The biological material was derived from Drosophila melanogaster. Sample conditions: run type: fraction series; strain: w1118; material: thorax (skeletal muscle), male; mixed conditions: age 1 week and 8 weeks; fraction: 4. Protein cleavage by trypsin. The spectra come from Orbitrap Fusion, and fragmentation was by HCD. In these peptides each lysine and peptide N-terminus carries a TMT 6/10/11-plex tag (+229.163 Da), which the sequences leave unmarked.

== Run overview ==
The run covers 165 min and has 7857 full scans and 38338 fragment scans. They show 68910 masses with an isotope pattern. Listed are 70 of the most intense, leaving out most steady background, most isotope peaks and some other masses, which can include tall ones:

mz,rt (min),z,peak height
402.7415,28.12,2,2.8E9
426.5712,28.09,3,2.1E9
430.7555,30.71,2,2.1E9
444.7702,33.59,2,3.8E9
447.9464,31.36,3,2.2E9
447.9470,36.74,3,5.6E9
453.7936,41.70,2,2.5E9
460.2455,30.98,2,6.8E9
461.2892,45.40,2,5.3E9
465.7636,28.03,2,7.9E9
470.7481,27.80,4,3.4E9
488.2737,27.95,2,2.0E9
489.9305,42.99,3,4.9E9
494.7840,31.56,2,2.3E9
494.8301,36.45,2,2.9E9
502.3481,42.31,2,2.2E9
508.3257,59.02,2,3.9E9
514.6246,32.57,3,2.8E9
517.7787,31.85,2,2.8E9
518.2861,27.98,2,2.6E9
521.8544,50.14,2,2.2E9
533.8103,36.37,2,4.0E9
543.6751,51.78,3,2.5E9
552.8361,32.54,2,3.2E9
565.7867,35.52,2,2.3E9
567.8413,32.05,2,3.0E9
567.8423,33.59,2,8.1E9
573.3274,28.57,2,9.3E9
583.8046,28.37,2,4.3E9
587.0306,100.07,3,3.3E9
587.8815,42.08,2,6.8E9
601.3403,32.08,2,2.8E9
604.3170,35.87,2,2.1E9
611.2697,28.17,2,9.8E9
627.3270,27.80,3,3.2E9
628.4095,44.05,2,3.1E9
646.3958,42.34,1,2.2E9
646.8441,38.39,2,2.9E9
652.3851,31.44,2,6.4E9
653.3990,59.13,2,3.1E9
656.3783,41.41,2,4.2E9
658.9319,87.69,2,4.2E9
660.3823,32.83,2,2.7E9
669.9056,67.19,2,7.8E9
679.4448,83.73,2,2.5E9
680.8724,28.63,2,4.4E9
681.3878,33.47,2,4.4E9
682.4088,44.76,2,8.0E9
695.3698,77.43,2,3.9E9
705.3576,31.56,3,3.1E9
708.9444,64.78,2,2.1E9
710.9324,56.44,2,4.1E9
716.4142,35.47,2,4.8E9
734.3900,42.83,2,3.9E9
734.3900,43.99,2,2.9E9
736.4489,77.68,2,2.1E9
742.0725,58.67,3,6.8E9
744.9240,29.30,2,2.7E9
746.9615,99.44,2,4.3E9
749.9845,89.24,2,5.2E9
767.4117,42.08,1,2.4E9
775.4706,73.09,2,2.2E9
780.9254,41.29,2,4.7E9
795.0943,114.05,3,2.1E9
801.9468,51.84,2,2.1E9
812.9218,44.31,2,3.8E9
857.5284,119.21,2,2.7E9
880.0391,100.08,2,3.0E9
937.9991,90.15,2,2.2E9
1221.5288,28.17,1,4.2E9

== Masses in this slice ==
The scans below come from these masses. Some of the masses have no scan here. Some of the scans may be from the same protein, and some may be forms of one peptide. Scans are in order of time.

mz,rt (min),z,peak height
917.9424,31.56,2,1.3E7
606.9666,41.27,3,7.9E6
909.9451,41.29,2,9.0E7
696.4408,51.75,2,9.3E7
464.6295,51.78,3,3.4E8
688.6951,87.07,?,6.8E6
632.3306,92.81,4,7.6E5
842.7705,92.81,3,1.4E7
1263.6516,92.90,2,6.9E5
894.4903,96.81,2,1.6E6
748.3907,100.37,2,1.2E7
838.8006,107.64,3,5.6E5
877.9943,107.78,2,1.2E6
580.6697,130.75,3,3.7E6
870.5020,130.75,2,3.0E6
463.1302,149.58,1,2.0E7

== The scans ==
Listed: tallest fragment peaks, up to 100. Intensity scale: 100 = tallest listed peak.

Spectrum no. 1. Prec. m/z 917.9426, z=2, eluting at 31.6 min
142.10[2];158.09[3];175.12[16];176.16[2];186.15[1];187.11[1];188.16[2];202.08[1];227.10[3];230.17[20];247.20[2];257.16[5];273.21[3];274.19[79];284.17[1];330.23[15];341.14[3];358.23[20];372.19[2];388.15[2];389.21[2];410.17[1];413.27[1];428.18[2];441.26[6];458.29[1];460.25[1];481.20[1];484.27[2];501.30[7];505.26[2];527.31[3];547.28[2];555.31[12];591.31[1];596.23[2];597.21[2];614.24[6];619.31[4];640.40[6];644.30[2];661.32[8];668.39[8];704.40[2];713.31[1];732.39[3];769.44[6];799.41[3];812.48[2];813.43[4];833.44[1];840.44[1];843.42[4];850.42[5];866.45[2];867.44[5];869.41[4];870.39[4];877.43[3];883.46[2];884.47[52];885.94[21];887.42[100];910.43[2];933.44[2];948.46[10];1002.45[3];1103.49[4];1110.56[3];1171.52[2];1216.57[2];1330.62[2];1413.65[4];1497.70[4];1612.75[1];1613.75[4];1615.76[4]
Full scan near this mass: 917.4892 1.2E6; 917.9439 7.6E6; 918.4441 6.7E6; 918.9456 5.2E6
Assigned peaks: y1 +R at 175.12, y2 +V at 274.19, y3 +D at 389.21, y4 +A at 460.25, y5 +S at 547.28, y6 +N at 661.32, y8 +PE at 887.42, y9 +D at 1002.45, y10 +T at 1103.49, y11 +I at 1216.57, y12 +N at 1330.62, b1 +Q at 358.23, b2 +M[+15.9949] at 505.26, b3 +N at 619.31, b4 +I at 732.39, b5 +T at 833.44, b6 +D at 948.46, y1-NH3 at 158.09, y2-NH3 at 257.16, y3-NH3 at 372.19, y6-NH3 at 644.30, y8-H2O at 869.41, y8-NH3 at 870.39, y13-CH4SO at 1413.65, b2-CH4SO at 441.26, b3-CH4SO at 555.31, b4-CH4SO at 668.39, b5-CH4SO at 769.44, b6-CH4SO at 884.47, b8-CH4SO at 1110.56, b12-CH4SO at 1497.70, a1 at 330.23, a3 at 591.31, a4 at 704.40, precursor-CH4SO²⁺ at 885.94, int(NS) at 202.08, int(PE) at 227.10, int(PEN) at 341.14, int(NSAD) at 388.15, int(PENS) at 428.18, int(PENSAD) at 614.24, cleaved tag at 230.17
Sequence: QM[+15.9949]NITDPENSADVR - 99%
From: GH01837p (FOHSDR, Q9VDC0)

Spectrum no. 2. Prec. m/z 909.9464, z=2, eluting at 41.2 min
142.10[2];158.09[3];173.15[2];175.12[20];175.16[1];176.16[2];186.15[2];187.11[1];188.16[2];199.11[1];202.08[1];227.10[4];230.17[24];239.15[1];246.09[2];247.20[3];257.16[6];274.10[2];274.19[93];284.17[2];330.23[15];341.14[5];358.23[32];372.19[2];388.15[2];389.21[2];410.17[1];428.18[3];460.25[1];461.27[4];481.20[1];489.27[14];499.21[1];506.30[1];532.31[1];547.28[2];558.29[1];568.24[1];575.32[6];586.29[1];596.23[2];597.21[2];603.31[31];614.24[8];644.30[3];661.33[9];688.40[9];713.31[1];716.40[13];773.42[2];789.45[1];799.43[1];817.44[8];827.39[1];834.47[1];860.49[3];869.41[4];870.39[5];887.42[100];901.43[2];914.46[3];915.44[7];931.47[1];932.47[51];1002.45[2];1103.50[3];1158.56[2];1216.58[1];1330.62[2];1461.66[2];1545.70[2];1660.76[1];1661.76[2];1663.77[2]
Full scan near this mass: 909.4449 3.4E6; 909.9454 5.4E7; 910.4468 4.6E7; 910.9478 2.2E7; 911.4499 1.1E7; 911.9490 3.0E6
Compared with scan 1, the neutral mass is about 15.99 Da lighter. Recurring here: that scan's y4, y5, y6, y8, y9, y10, y11 and y12. Moved by the same mass: that scan's b2 to 489.27, b3 to 603.31, b4 to 716.40, b5 to 817.44, b6 to 932.47.
Assigned peaks: y1 +R at 175.12, y2 +V at 274.19, y3 +D at 389.21, y4 +A at 460.25, y5 +S at 547.28, y6 +N at 661.33, y8 +PE at 887.42, y9 +D at 1002.45, y10 +T at 1103.50, y11 +I at 1216.58, y12 +N at 1330.62, y13 +M at 1461.66, b1 +Q at 358.23, b2 +M at 489.27, b3 +N at 603.31, b4 +I at 716.40, b5 +T at 817.44, b6 +D at 932.47, b8 +PE at 1158.56, b12 at 1545.70, y1-NH3 at 158.09, y2-NH3 at 257.16, y3-NH3 at 372.19, y6-NH3 at 644.30, y8-H2O at 869.41, y8-NH3 at 870.39, b3-NH3 at 586.29, b5-H2O at 799.43, b6-H2O at 914.46, b6-NH3 at 915.44, a1 at 330.23, a2 at 461.27, a3 at 575.32, a4 at 688.40, a5 at 789.45, precursor-NH3²⁺ at 901.43, int(PE-CO) at 199.11, int(NS) at 202.08, int(PE) at 227.10, int(MN) at 246.09, int(SAD) at 274.10, int(PEN) at 341.14, int(NSAD) at 388.15, int(PENS) at 428.18, int(PENSA) at 499.21, int(PENSAD) at 614.24, cleaved tag at 230.17
Sequence: QMNITDPENSADVR - 99%
From: GH01837p (FOHSDR, Q9VDC0)

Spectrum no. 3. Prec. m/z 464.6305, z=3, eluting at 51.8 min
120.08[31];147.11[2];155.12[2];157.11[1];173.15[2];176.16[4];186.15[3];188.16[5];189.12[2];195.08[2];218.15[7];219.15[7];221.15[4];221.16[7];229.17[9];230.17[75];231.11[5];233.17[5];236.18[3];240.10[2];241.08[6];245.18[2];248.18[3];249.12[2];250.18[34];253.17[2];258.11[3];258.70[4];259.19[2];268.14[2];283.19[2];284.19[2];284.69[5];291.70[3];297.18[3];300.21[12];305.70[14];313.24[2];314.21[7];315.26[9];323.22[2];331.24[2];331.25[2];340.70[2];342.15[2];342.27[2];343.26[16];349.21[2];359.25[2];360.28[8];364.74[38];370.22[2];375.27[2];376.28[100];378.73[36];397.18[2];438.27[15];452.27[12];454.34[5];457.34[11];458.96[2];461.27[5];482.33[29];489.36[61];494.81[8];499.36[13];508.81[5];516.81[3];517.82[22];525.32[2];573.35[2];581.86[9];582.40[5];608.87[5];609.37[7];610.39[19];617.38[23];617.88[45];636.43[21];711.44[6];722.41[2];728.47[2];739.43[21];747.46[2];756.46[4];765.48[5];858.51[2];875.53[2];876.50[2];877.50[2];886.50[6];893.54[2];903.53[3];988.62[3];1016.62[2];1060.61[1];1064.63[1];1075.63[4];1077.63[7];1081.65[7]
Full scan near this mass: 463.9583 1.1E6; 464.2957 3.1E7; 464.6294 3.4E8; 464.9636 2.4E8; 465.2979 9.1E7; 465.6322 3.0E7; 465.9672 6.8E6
Assigned peaks: y1 +K at 376.28, y2 +I at 489.36, y2²⁺ at 245.18, y3 +F at 636.43, y4 +E at 765.48, y5 +Q at 893.54, y6²⁺ +R at 525.32, b1 +L at 343.26, b2 +R at 499.36, b2²⁺ at 250.18, b3²⁺ +Q at 314.21, b4 +E at 756.46, b4²⁺ at 378.73, b5 +F at 903.53, b5²⁺ at 452.27, b6 +I at 1016.62, b6²⁺ at 508.81, y1-NH3 at 359.25, y4-H2O at 747.46, y5-NH3 at 876.50, y5-H2O²⁺ at 438.27, y6-NH3²⁺ at 516.81, b2-NH3 at 482.33, b3-NH3 at 610.39, b3-NH3²⁺ at 305.70, b4-NH3 at 739.43, b4-NH3²⁺ at 370.22, b5-NH3 at 886.50, a1 at 315.26, a4 at 728.47, a5 at 875.53, a6 at 988.62, precursor-NH3³⁺ at 458.96, int(QE-H2O) at 240.10, int(QE) at 258.11, immonium F at 120.08, cleaved tag at 230.17
Sequence: LRQEFIK - 80% or LRQEFLK - 20%
The I/L forms fit the peaks equally well.
From: GH01837p (FOHSDR, Q9VDC0)

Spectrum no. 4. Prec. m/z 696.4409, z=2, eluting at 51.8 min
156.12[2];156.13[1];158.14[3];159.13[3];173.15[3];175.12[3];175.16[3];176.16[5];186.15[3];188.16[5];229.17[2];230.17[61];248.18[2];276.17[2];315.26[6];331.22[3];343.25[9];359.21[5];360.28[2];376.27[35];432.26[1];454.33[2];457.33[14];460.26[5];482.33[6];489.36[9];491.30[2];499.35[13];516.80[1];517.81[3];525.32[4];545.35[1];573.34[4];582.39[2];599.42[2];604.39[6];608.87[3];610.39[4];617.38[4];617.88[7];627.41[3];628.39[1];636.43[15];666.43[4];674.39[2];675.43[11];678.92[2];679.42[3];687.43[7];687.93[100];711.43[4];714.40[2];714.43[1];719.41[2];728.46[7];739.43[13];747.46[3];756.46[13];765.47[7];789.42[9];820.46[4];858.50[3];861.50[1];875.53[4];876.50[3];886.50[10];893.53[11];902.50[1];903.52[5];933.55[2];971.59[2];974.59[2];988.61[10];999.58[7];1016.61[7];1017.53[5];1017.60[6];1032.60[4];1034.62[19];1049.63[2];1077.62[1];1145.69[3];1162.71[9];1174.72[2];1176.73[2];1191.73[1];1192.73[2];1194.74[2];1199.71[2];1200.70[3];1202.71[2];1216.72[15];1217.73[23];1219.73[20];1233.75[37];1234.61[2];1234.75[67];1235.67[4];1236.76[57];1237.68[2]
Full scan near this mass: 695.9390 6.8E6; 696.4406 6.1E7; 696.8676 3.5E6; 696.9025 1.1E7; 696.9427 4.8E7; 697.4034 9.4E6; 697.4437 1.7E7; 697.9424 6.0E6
Assigned peaks: y1 +K at 376.27, y2 +I at 489.36, y3 +F at 636.43, y4 +E at 765.47, y5 +Q at 893.53, y6 +R at 1049.63, y6²⁺ at 525.32, b1 +L at 343.25, b2 +R at 499.35, b3 +Q at 627.41, b4 +E at 756.46, b5 +F at 903.52, b6 +I at 1016.61, y4-H2O at 747.46, y5-H2O at 875.53, y5-NH3 at 876.50, y6-NH3 at 1032.60, y6-NH3²⁺ at 516.80, b2-NH3 at 482.33, b3-NH3 at 610.39, b4-NH3 at 739.43, b5-NH3 at 886.50, b6-NH3 at 999.58, a1 at 315.26, a3 at 599.42, a4 at 728.46, a6 at 988.61, precursor-H2O²⁺ at 687.43, precursor-NH3²⁺ at 687.93, cleaved tag at 230.17
Sequence: LRQEFIK - 80% or LRQEFLK - 20%
The I/L forms fit the peaks equally well.
From: GH01837p (FOHSDR, Q9VDC0)
Probable second peptide in the scan: ETITDLDK, 2+, precursor 696.90. Ions: b2 at 460.26, y2 at 491.30, b3 at 573.34, y3 at 604.39, b4 at 674.39, y4 at 719.41, b5 at 789.42, y5 at 820.46, b6 at 902.50, y6 at 933.55, b7 at 1017.53

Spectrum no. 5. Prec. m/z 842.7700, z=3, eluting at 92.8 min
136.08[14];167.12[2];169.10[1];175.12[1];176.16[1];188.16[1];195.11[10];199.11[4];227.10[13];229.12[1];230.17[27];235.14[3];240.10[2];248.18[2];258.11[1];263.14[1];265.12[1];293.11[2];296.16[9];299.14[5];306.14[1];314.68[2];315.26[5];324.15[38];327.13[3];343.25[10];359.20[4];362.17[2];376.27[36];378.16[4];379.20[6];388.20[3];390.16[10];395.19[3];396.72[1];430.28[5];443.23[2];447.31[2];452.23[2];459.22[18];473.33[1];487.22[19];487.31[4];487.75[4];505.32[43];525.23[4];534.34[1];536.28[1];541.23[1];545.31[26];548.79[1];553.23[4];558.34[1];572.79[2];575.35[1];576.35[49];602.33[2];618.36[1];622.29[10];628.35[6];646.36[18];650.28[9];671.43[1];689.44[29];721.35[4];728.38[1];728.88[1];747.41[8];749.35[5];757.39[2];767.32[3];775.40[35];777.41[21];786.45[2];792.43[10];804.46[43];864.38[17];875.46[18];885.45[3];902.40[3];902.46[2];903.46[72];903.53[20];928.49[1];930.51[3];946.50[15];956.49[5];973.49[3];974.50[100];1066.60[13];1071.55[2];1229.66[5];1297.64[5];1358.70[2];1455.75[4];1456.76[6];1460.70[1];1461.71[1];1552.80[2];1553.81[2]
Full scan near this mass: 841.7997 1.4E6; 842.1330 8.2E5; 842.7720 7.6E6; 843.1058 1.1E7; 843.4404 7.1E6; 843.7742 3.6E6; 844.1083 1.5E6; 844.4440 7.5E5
Assigned peaks: y1 +K at 376.27, y2 +E at 505.32, y3 +A at 576.35, y4 +L at 689.44, y5 +D at 804.46, y6 +V at 903.53, y7 +Y at 1066.60, y8 +Y at 1229.66, y9 +E at 1358.70, y10 +P at 1455.75, y10²⁺ at 728.38, y11 +P at 1552.80, b1 +I at 343.25, b2 +S at 430.28, b3 +D at 545.31, b4 +T at 646.36, b5 +E at 775.40, b6 +Q at 903.46, b7 +A at 974.50, b8 +P at 1071.55, b10 +PE at 1297.64, b11 +Y at 1460.70, y2-H2O at 487.31, y3-H2O at 558.34, y4-H2O at 671.43, y5-H2O at 786.45, b4-H2O at 628.35, b5-H2O at 757.39, b6-H2O at 885.45, b7-H2O at 956.49, a1 at 315.26, a4 at 618.36, a5 at 747.41, a6 at 875.46, a7 at 946.50, int(PP-CO) at 167.12, int(AP) at 169.10, int(PP) at 195.11, int(PE-CO) at 199.11, int(PE) at 227.10, int(DL) at 229.12, int(YV-CO) at 235.14, int(EQ-H2O) at 240.10, int(EQ) at 258.11, int(YV) at 263.14, int(EY-CO) at 265.12, int(EY) at 293.11, int(YY-CO) at 299.14, int(PPE-H2O) at 306.14, int(PPE) at 324.15, int(YY) at 327.13, int(YVD) at 378.16, int(PEY) at 390.16, int(APPE) at 395.19, int(PPEY) at 487.22, int(YYVD) at 541.23, int(PEYY) at 553.23, int(PPEYY) at 650.28, int(PPEYYV) at 749.35, int(PEYYVD) at 767.32, immonium Y at 136.08, cleaved tag at 230.17, y10²⁺ isotope at 728.88, y10 isotope at 1456.76, b11 isotope at 1461.71, y11 isotope at 1553.81
Sequence: ISDTEQAPPEYYVDLAEK - 99%
From: IP06524p (Dmel\CG12811, Q9VH37)

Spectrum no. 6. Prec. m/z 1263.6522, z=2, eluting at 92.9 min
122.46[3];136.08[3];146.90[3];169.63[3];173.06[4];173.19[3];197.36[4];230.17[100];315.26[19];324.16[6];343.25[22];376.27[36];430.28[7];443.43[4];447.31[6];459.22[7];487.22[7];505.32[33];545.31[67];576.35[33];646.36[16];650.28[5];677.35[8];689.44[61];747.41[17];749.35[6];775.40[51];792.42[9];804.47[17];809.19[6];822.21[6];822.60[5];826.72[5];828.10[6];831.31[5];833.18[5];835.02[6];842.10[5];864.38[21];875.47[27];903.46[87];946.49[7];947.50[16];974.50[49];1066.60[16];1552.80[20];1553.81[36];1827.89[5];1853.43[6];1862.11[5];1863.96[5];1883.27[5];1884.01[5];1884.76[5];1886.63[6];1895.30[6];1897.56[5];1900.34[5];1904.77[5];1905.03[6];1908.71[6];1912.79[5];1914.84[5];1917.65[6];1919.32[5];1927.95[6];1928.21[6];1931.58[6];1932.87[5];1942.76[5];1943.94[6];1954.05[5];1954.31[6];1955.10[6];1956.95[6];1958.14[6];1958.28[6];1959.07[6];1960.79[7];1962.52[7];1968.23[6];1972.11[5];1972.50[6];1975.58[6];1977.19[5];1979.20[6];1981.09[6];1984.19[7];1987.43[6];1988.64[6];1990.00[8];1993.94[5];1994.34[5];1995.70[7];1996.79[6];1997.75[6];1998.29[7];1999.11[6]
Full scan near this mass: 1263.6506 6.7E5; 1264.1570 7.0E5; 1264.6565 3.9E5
The same neutral mass as scan 5, at another charge and at about the same time. Recurring here: scan 5's b7, y1, y2, y3, y4, y5, y7 and y11.
Assigned peaks: y1 +K at 376.27, y2 +E at 505.32, y3 +A at 576.35, y4 +L at 689.44, y5 +D at 804.47, y7 +YV at 1066.60, y11 at 1552.80, b1 +I at 343.25, b2 +S at 430.28, b3 +D at 545.31, b4 +T at 646.36, b5 +E at 775.40, b6 +Q at 903.46, b7 +A at 974.50, a1 at 315.26, a5 at 747.41, a6 at 875.47, int(PPE) at 324.16, int(PPEY) at 487.22, int(PPEYY) at 650.28, int(PPEYYV) at 749.35, immonium Y at 136.08, cleaved tag at 230.17, y11 isotope at 1553.81
Sequence: ISDTEQAPPEYYVDLAEK - 99%
From: IP06524p (Dmel\CG12811, Q9VH37)

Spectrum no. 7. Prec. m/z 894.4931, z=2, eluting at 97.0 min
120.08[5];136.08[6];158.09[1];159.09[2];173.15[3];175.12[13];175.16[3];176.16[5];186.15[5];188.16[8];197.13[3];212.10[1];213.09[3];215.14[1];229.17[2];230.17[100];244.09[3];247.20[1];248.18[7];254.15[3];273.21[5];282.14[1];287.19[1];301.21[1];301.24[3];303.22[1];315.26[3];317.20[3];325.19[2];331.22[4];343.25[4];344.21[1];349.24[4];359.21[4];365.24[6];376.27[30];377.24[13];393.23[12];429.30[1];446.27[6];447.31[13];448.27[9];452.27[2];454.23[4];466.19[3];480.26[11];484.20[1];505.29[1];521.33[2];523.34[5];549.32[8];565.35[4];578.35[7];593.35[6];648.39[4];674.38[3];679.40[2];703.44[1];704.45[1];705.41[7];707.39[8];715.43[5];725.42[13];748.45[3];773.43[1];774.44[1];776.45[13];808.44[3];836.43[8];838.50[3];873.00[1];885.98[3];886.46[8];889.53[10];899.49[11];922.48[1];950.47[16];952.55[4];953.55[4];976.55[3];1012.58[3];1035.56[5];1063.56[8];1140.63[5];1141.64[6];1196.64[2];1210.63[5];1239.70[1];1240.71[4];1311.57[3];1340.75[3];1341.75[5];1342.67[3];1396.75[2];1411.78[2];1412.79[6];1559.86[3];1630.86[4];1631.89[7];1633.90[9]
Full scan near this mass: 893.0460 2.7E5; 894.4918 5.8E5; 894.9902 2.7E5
Assigned peaks: y1 +K at 376.27, y2 +A at 447.31, y3 +M at 578.35, y4 +F at 725.42, y5 +I at 838.50, y6 +N at 952.55, b1 +Y at 393.23, b2 +S at 480.26, b3 +L at 593.35, b4 +N at 707.39, b5 +E at 836.43, b6 +N at 950.47, b7 +I at 1063.56, b8 +F at 1210.63, y2-H2O at 429.30, a1 at 365.24, a2 at 452.27, a3 at 565.35, a4 at 679.40, a5 at 808.44, a6 at 922.48, a7 at 1035.56, precursor-NH3²⁺ at 885.98, immonium F at 120.08, immonium Y at 136.08, cleaved tag at 230.17, y6 isotope at 953.55
Sequence: YSLNENIFMAK - 99%
From: Chaski, isoform A (chk, Q8T043)

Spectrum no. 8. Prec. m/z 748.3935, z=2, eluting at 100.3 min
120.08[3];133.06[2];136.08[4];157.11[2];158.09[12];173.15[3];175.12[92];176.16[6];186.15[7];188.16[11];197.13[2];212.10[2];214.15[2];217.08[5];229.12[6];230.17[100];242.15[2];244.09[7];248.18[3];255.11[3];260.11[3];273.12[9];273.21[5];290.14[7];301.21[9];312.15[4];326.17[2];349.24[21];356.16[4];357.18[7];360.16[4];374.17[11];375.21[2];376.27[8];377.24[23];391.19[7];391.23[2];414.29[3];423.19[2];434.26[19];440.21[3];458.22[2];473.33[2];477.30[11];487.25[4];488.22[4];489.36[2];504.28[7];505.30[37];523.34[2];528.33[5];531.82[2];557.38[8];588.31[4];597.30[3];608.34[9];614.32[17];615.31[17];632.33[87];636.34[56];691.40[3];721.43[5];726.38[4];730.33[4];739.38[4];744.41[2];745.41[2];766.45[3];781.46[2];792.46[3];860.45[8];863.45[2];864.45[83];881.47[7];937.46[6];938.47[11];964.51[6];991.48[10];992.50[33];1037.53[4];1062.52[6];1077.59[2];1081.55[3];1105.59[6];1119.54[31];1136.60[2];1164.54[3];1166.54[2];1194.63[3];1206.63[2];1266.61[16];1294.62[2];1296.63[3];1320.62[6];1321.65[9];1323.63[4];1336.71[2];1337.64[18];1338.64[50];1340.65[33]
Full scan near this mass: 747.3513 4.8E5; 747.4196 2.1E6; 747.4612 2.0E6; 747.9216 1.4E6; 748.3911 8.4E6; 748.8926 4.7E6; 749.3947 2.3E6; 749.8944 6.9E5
Assigned peaks: y1 +R at 175.12, y2 +D at 290.14, y3 +T at 391.19, y4 +L at 504.28, y5 +Q at 632.33, y7 +LD at 860.45, y8 +M at 991.48, y9 +A at 1062.52, y10 +G at 1119.54, b1 +F at 377.24, b2 +G at 434.26, b3 +A at 505.30, b4 +M at 636.34, b6 +LD at 864.45, b7 +Q at 992.50, b8 +L at 1105.59, b9 +T at 1206.63, b10 +D at 1321.65, y1-H2O at 157.11, y1-NH3 at 158.09, y2-NH3 at 273.12, y3-NH3 at 374.17, y4-NH3 at 487.25, y5-H2O at 614.32, y5-NH3 at 615.31, y6-NH3 at 730.33, a1 at 349.24, a3 at 477.30, a4 at 608.34, a7 at 964.51, a8 at 1077.59, precursor-H2O²⁺ at 739.38, int(QL-CO) at 214.15, int(TD) at 217.08, int(LD) at 229.12, int(QL) at 242.15, int(DQ) at 244.09, int(GAM) at 260.11, int(LDQ) at 357.18, int(MLD) at 360.16, int(DQLT) at 458.22, int(MLDQ) at 488.22, immonium F at 120.08, cleaved tag at 230.17
Sequence: FGAMLDQLTDR - 99%
From: CDP-diacylglycerol--inositol 3-phosphatidyltransferase (Pis, Q8SX37)

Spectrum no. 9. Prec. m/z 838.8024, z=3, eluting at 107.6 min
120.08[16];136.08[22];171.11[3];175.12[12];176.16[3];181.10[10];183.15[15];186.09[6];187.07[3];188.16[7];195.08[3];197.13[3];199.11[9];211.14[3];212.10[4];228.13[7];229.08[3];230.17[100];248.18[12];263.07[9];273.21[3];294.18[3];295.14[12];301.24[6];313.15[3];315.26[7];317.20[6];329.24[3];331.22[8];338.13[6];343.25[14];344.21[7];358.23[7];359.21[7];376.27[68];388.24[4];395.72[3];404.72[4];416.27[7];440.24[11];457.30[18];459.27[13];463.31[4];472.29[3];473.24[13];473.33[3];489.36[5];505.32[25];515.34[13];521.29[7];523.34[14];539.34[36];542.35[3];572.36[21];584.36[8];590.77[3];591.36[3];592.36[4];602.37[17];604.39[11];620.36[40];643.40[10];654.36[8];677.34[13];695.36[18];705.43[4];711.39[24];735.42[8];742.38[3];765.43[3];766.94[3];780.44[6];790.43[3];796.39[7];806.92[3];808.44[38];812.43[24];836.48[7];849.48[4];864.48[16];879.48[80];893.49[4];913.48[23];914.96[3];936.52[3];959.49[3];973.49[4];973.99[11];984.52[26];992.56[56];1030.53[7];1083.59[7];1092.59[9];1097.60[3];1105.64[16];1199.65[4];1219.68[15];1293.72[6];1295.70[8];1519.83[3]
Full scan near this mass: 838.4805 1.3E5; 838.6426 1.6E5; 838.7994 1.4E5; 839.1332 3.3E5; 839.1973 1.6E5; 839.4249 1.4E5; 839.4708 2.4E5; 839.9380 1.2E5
Assigned peaks: y1 +K at 376.27, y2 +Y at 539.34, y3 +D at 654.36, y4 +G at 711.39, y5 +T at 812.43, y6 +T at 913.48, y7 +A at 984.52, y8 +I at 1097.60, y10 +PT at 1295.70, b1 +Q at 358.23, b2 +Y at 521.29, b4 +SS at 695.36, b5 +L at 808.44, b6 +A at 879.48, b7 +L at 992.56, b8 +I at 1105.64, b9 +N at 1219.68, b4-H2O at 677.34, b5-H2O at 790.43, a5 at 780.44, int(PT-CO) at 171.11, int(PT-H2O) at 181.10, int(PT) at 199.11, int(NP) at 212.10, int(IN) at 228.13, int(NPT-H2O) at 295.14, int(NPT) at 313.15, int(YSS) at 338.13, immonium Y at 136.08, cleaved tag at 230.17
Sequence: QYSSLALINPTIATTGDYK - 99%
From: GH04238p (Dmel\CG5597, Q9W1H6)

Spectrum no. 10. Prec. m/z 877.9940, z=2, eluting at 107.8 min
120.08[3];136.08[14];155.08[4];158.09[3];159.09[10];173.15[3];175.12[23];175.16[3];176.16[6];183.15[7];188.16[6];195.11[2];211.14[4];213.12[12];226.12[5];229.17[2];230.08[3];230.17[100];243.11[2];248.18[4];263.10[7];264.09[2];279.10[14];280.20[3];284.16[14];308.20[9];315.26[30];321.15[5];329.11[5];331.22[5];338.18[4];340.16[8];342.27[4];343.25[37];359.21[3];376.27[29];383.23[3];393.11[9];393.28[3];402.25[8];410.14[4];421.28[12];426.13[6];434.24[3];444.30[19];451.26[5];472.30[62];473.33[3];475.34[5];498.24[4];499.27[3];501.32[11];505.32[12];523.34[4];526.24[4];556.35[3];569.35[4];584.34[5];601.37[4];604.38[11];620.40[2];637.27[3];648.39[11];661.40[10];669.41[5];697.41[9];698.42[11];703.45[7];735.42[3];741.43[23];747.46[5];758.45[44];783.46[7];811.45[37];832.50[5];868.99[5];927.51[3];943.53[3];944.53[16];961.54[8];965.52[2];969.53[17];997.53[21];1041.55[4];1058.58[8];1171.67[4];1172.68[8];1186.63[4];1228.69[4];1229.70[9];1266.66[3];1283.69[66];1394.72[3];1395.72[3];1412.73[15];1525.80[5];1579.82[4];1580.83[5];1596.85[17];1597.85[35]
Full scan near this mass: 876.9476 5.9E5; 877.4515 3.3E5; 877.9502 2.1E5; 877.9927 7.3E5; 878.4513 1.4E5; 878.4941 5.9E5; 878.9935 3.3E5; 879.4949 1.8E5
Assigned peaks: y1 +R at 175.12, y2 +Y at 338.18, y3 +L at 451.26, y5 +PI at 661.40, y6 +P at 758.45, y7 +W at 944.53, y8 +N at 1058.58, y9 +Q at 1186.63, y10 +P at 1283.69, y11 +E at 1412.73, b1 +I at 343.25, b2 +E at 472.30, b3 +P at 569.35, b4 +Q at 697.41, b5 +N at 811.45, b6 +W at 997.53, y1-NH3 at 158.09, y2-NH3 at 321.15, y3-NH3 at 434.24, y6-NH3 at 741.43, y7-NH3 at 927.51, y8-NH3 at 1041.55, y10-NH3 at 1266.66, y11-H2O at 1394.72, a1 at 315.26, a2 at 444.30, a4 at 669.41, a5 at 783.46, a6 at 969.53, precursor-H2O²⁺ at 868.99, int(PI-CO) at 183.15, int(PP) at 195.11, int(PI) at 211.14, int(PQ) at 226.12, int(QN) at 243.11, int(PPI) at 308.20, int(PQN) at 340.16, int(PPIL) at 421.28, int(PQNW) at 526.24, int(PPILY) at 584.34, immonium Y at 136.08, immonium W at 159.09, cleaved tag at 230.17, y11-H2O isotope at 1395.72
Sequence: IEPQNWPPILYR - 99%
From: Chemosensory protein A 29a (CheA29a, Q8T0X8)

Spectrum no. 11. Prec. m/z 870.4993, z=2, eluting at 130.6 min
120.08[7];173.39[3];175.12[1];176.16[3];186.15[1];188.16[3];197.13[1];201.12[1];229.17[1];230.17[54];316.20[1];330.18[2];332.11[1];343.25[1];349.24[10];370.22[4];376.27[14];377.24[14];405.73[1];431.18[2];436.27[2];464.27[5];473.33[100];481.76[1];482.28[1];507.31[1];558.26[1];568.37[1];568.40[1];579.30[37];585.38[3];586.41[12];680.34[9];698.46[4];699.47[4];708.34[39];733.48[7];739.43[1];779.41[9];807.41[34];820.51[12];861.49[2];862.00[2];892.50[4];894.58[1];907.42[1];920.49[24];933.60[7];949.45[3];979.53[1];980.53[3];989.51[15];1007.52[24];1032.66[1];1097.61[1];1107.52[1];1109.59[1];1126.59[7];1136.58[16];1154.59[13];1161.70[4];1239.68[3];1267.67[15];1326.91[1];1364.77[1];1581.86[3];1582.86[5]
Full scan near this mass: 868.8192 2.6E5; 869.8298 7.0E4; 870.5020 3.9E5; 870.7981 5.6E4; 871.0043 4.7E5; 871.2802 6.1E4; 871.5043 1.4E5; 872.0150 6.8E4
Assigned peaks: y1 +K at 376.27, y2 +P at 473.33, y3 +L at 586.41, y4 +F at 733.48, y5 +S at 820.51, y6 +L at 933.60, y7 +V at 1032.66, y8 +E at 1161.70, b1 +F at 377.24, b2 +S at 464.27, b3 +D at 579.30, b4 +E at 708.34, b5 +V at 807.41, b6 +L at 920.49, b7 +S at 1007.52, b8 +F at 1154.59, b9 +L at 1267.67, y3-H2O at 568.40, b7-H2O at 989.51, b8-H2O at 1136.58, a1 at 349.24, a2 at 436.27, a4 at 680.34, a5 at 779.41, a6 at 892.50, a7 at 979.53, a8 at 1126.59, a9 at 1239.68, precursor-H2O²⁺ at 861.49, int(LS) at 201.12, int(SDE) at 332.11, int(SDEV) at 431.18, immonium F at 120.08, cleaved tag at 230.17, precursor-H2O²⁺ isotope at 862.00
Sequence: FSDEVLSFLPK - 99%
From: Exosome complex exonuclease RRP44 (Dis3-RA, I1WYH0)

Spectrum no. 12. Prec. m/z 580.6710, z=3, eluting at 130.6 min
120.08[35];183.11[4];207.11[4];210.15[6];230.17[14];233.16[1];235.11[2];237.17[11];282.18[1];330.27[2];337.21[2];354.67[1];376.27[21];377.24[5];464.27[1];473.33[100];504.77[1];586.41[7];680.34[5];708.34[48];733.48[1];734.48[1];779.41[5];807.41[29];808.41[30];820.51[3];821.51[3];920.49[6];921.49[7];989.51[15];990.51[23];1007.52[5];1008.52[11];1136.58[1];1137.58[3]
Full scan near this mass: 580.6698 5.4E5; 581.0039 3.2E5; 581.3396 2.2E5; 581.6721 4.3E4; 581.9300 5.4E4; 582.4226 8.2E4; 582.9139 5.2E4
The same neutral mass as scan 11, in a different charge state and at about the same time. The peaks in common include scan 11's b5, b6, b7, y1, y2, y3, y4 and y5.
Assigned peaks: y1 +K at 376.27, y2 +P at 473.33, y2²⁺ at 237.17, y3 +L at 586.41, y4 +F at 733.48, y5 +S at 820.51, b1 +F at 377.24, b2 +S at 464.27, b4 +DE at 708.34, b5 +V at 807.41, b6 +L at 920.49, b7 +S at 1007.52, b7-H2O at 989.51, b8-H2O at 1136.58, a4 at 680.34, a5 at 779.41, int(SF-CO) at 207.11, int(SF) at 235.11, immonium F at 120.08, cleaved tag at 230.17, b6 isotope at 921.49
Sequence: FSDEVLSFLPK - 99%
From: Exosome complex exonuclease RRP44 (Dis3-RA, I1WYH0)

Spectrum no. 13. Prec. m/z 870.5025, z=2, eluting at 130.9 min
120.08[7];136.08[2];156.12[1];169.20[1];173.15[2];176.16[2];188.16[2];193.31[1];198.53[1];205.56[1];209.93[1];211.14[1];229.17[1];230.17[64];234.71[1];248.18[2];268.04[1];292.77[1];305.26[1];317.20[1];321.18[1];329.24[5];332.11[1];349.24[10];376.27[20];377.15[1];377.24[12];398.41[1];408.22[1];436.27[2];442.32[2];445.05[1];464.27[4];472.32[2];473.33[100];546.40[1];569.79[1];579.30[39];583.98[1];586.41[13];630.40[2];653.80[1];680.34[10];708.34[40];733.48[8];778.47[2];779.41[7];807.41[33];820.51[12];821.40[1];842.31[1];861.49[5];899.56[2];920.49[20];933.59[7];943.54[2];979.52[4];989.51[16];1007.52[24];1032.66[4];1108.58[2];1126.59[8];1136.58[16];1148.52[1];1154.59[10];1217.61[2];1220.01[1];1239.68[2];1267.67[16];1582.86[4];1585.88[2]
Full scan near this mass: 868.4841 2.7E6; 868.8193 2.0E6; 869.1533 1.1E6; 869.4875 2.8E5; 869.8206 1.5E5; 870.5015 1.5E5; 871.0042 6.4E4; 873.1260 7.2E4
The same neutral mass as scan 12, at another charge and at about the same time. Recurring here: that scan's b5, b6, b7, y1, y2, y3, y4 and y5.
Assigned peaks: y1 +K at 376.27, y2 +P at 473.33, y3 +L at 586.41, y4 +F at 733.48, y5 +S at 820.51, y6 +L at 933.59, y7 +V at 1032.66, b1 +F at 377.24, b2 +S at 464.27, b3 +D at 579.30, b4 +E at 708.34, b5 +V at 807.41, b6 +L at 920.49, b7 +S at 1007.52, b8 +F at 1154.59, b9 +L at 1267.67, b7-H2O at 989.51, b8-H2O at 1136.58, a1 at 349.24, a2 at 436.27, a4 at 680.34, a5 at 779.41, a7 at 979.52, a8 at 1126.59, a9 at 1239.68, precursor-H2O²⁺ at 861.49, int(LP) at 211.14, int(SDE) at 332.11, immonium F at 120.08, cleaved tag at 230.17
Sequence: FSDEVLSFLPK - 99%
From: Exosome complex exonuclease RRP44 (Dis3-RA, I1WYH0)

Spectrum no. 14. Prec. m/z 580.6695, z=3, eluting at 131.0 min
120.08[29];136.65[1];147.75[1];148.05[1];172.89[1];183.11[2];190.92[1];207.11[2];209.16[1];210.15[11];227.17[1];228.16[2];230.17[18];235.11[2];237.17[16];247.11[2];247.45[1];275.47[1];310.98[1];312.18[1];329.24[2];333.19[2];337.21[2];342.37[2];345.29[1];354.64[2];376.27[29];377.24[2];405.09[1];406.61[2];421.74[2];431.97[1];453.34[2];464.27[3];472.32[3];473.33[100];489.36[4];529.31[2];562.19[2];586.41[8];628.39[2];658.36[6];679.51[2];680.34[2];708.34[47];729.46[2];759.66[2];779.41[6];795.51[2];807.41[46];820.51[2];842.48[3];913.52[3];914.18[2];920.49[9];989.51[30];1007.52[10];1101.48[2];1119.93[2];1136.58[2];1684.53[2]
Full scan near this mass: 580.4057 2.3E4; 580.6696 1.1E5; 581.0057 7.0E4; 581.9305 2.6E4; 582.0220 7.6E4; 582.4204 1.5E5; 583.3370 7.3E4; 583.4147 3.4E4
The same neutral mass as scan 11, at another charge and at about the same time. Recurring here: scan 11's b4, b5, b6, b7, y1, y2, y3 and y5.
Assigned peaks: y1 +K at 376.27, y2 +P at 473.33, y2²⁺ at 237.17, y3 +L at 586.41, y5 +SF at 820.51, b1 +F at 377.24, b2 +S at 464.27, b4 +DE at 708.34, b5 +V at 807.41, b6 +L at 920.49, b7 +S at 1007.52, b7-H2O at 989.51, b8-H2O at 1136.58, a4 at 680.34, a5 at 779.41, int(SF-CO) at 207.11, int(SF) at 235.11, immonium F at 120.08, cleaved tag at 230.17
Sequence: FSDEVLSFLPK - 99%
From: Exosome complex exonuclease RRP44 (Dis3-RA, I1WYH0)

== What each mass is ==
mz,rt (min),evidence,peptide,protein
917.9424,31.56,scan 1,QM[+15.9949]NITDPENSADVR,FOHSDR
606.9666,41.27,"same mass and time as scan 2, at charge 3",QMNITDPENSADVR,FOHSDR
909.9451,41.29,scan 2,QMNITDPENSADVR,FOHSDR
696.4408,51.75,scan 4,LRQEFIK (I or L uncertain),FOHSDR
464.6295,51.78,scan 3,LRQEFIK (I or L uncertain),FOHSDR
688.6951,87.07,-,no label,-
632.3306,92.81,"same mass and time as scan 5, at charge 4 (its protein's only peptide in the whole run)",ISDTEQAPPEYYVDLAEK,IP06524p (Q9VH37) (rests on one peptide)
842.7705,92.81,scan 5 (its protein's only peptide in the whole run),ISDTEQAPPEYYVDLAEK,IP06524p (Q9VH37) (rests on one peptide)
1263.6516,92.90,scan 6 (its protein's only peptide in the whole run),ISDTEQAPPEYYVDLAEK,IP06524p (Q9VH37) (rests on one peptide)
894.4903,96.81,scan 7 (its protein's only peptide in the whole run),YSLNENIFMAK,chk (rests on one peptide)
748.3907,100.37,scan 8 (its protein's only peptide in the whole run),FGAMLDQLTDR,Pis (rests on one peptide)
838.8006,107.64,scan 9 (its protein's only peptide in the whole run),QYSSLALINPTIATTGDYK,GH04238p (Q9W1H6) (rests on one peptide)
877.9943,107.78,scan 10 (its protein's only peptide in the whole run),IEPQNWPPILYR,CheA29a (rests on one peptide)
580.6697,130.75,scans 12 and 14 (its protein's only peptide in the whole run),FSDEVLSFLPK,Dis3-RA (rests on one peptide)
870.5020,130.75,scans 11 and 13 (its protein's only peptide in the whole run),FSDEVLSFLPK,Dis3-RA (rests on one peptide)
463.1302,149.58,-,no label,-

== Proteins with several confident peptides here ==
- Scans 1, 2, 3 and 4: 2 peptides of GH01837p (FOHSDR, Q9VDC0). These scans cover residues 97-110 and 177-183 of its 250 residues.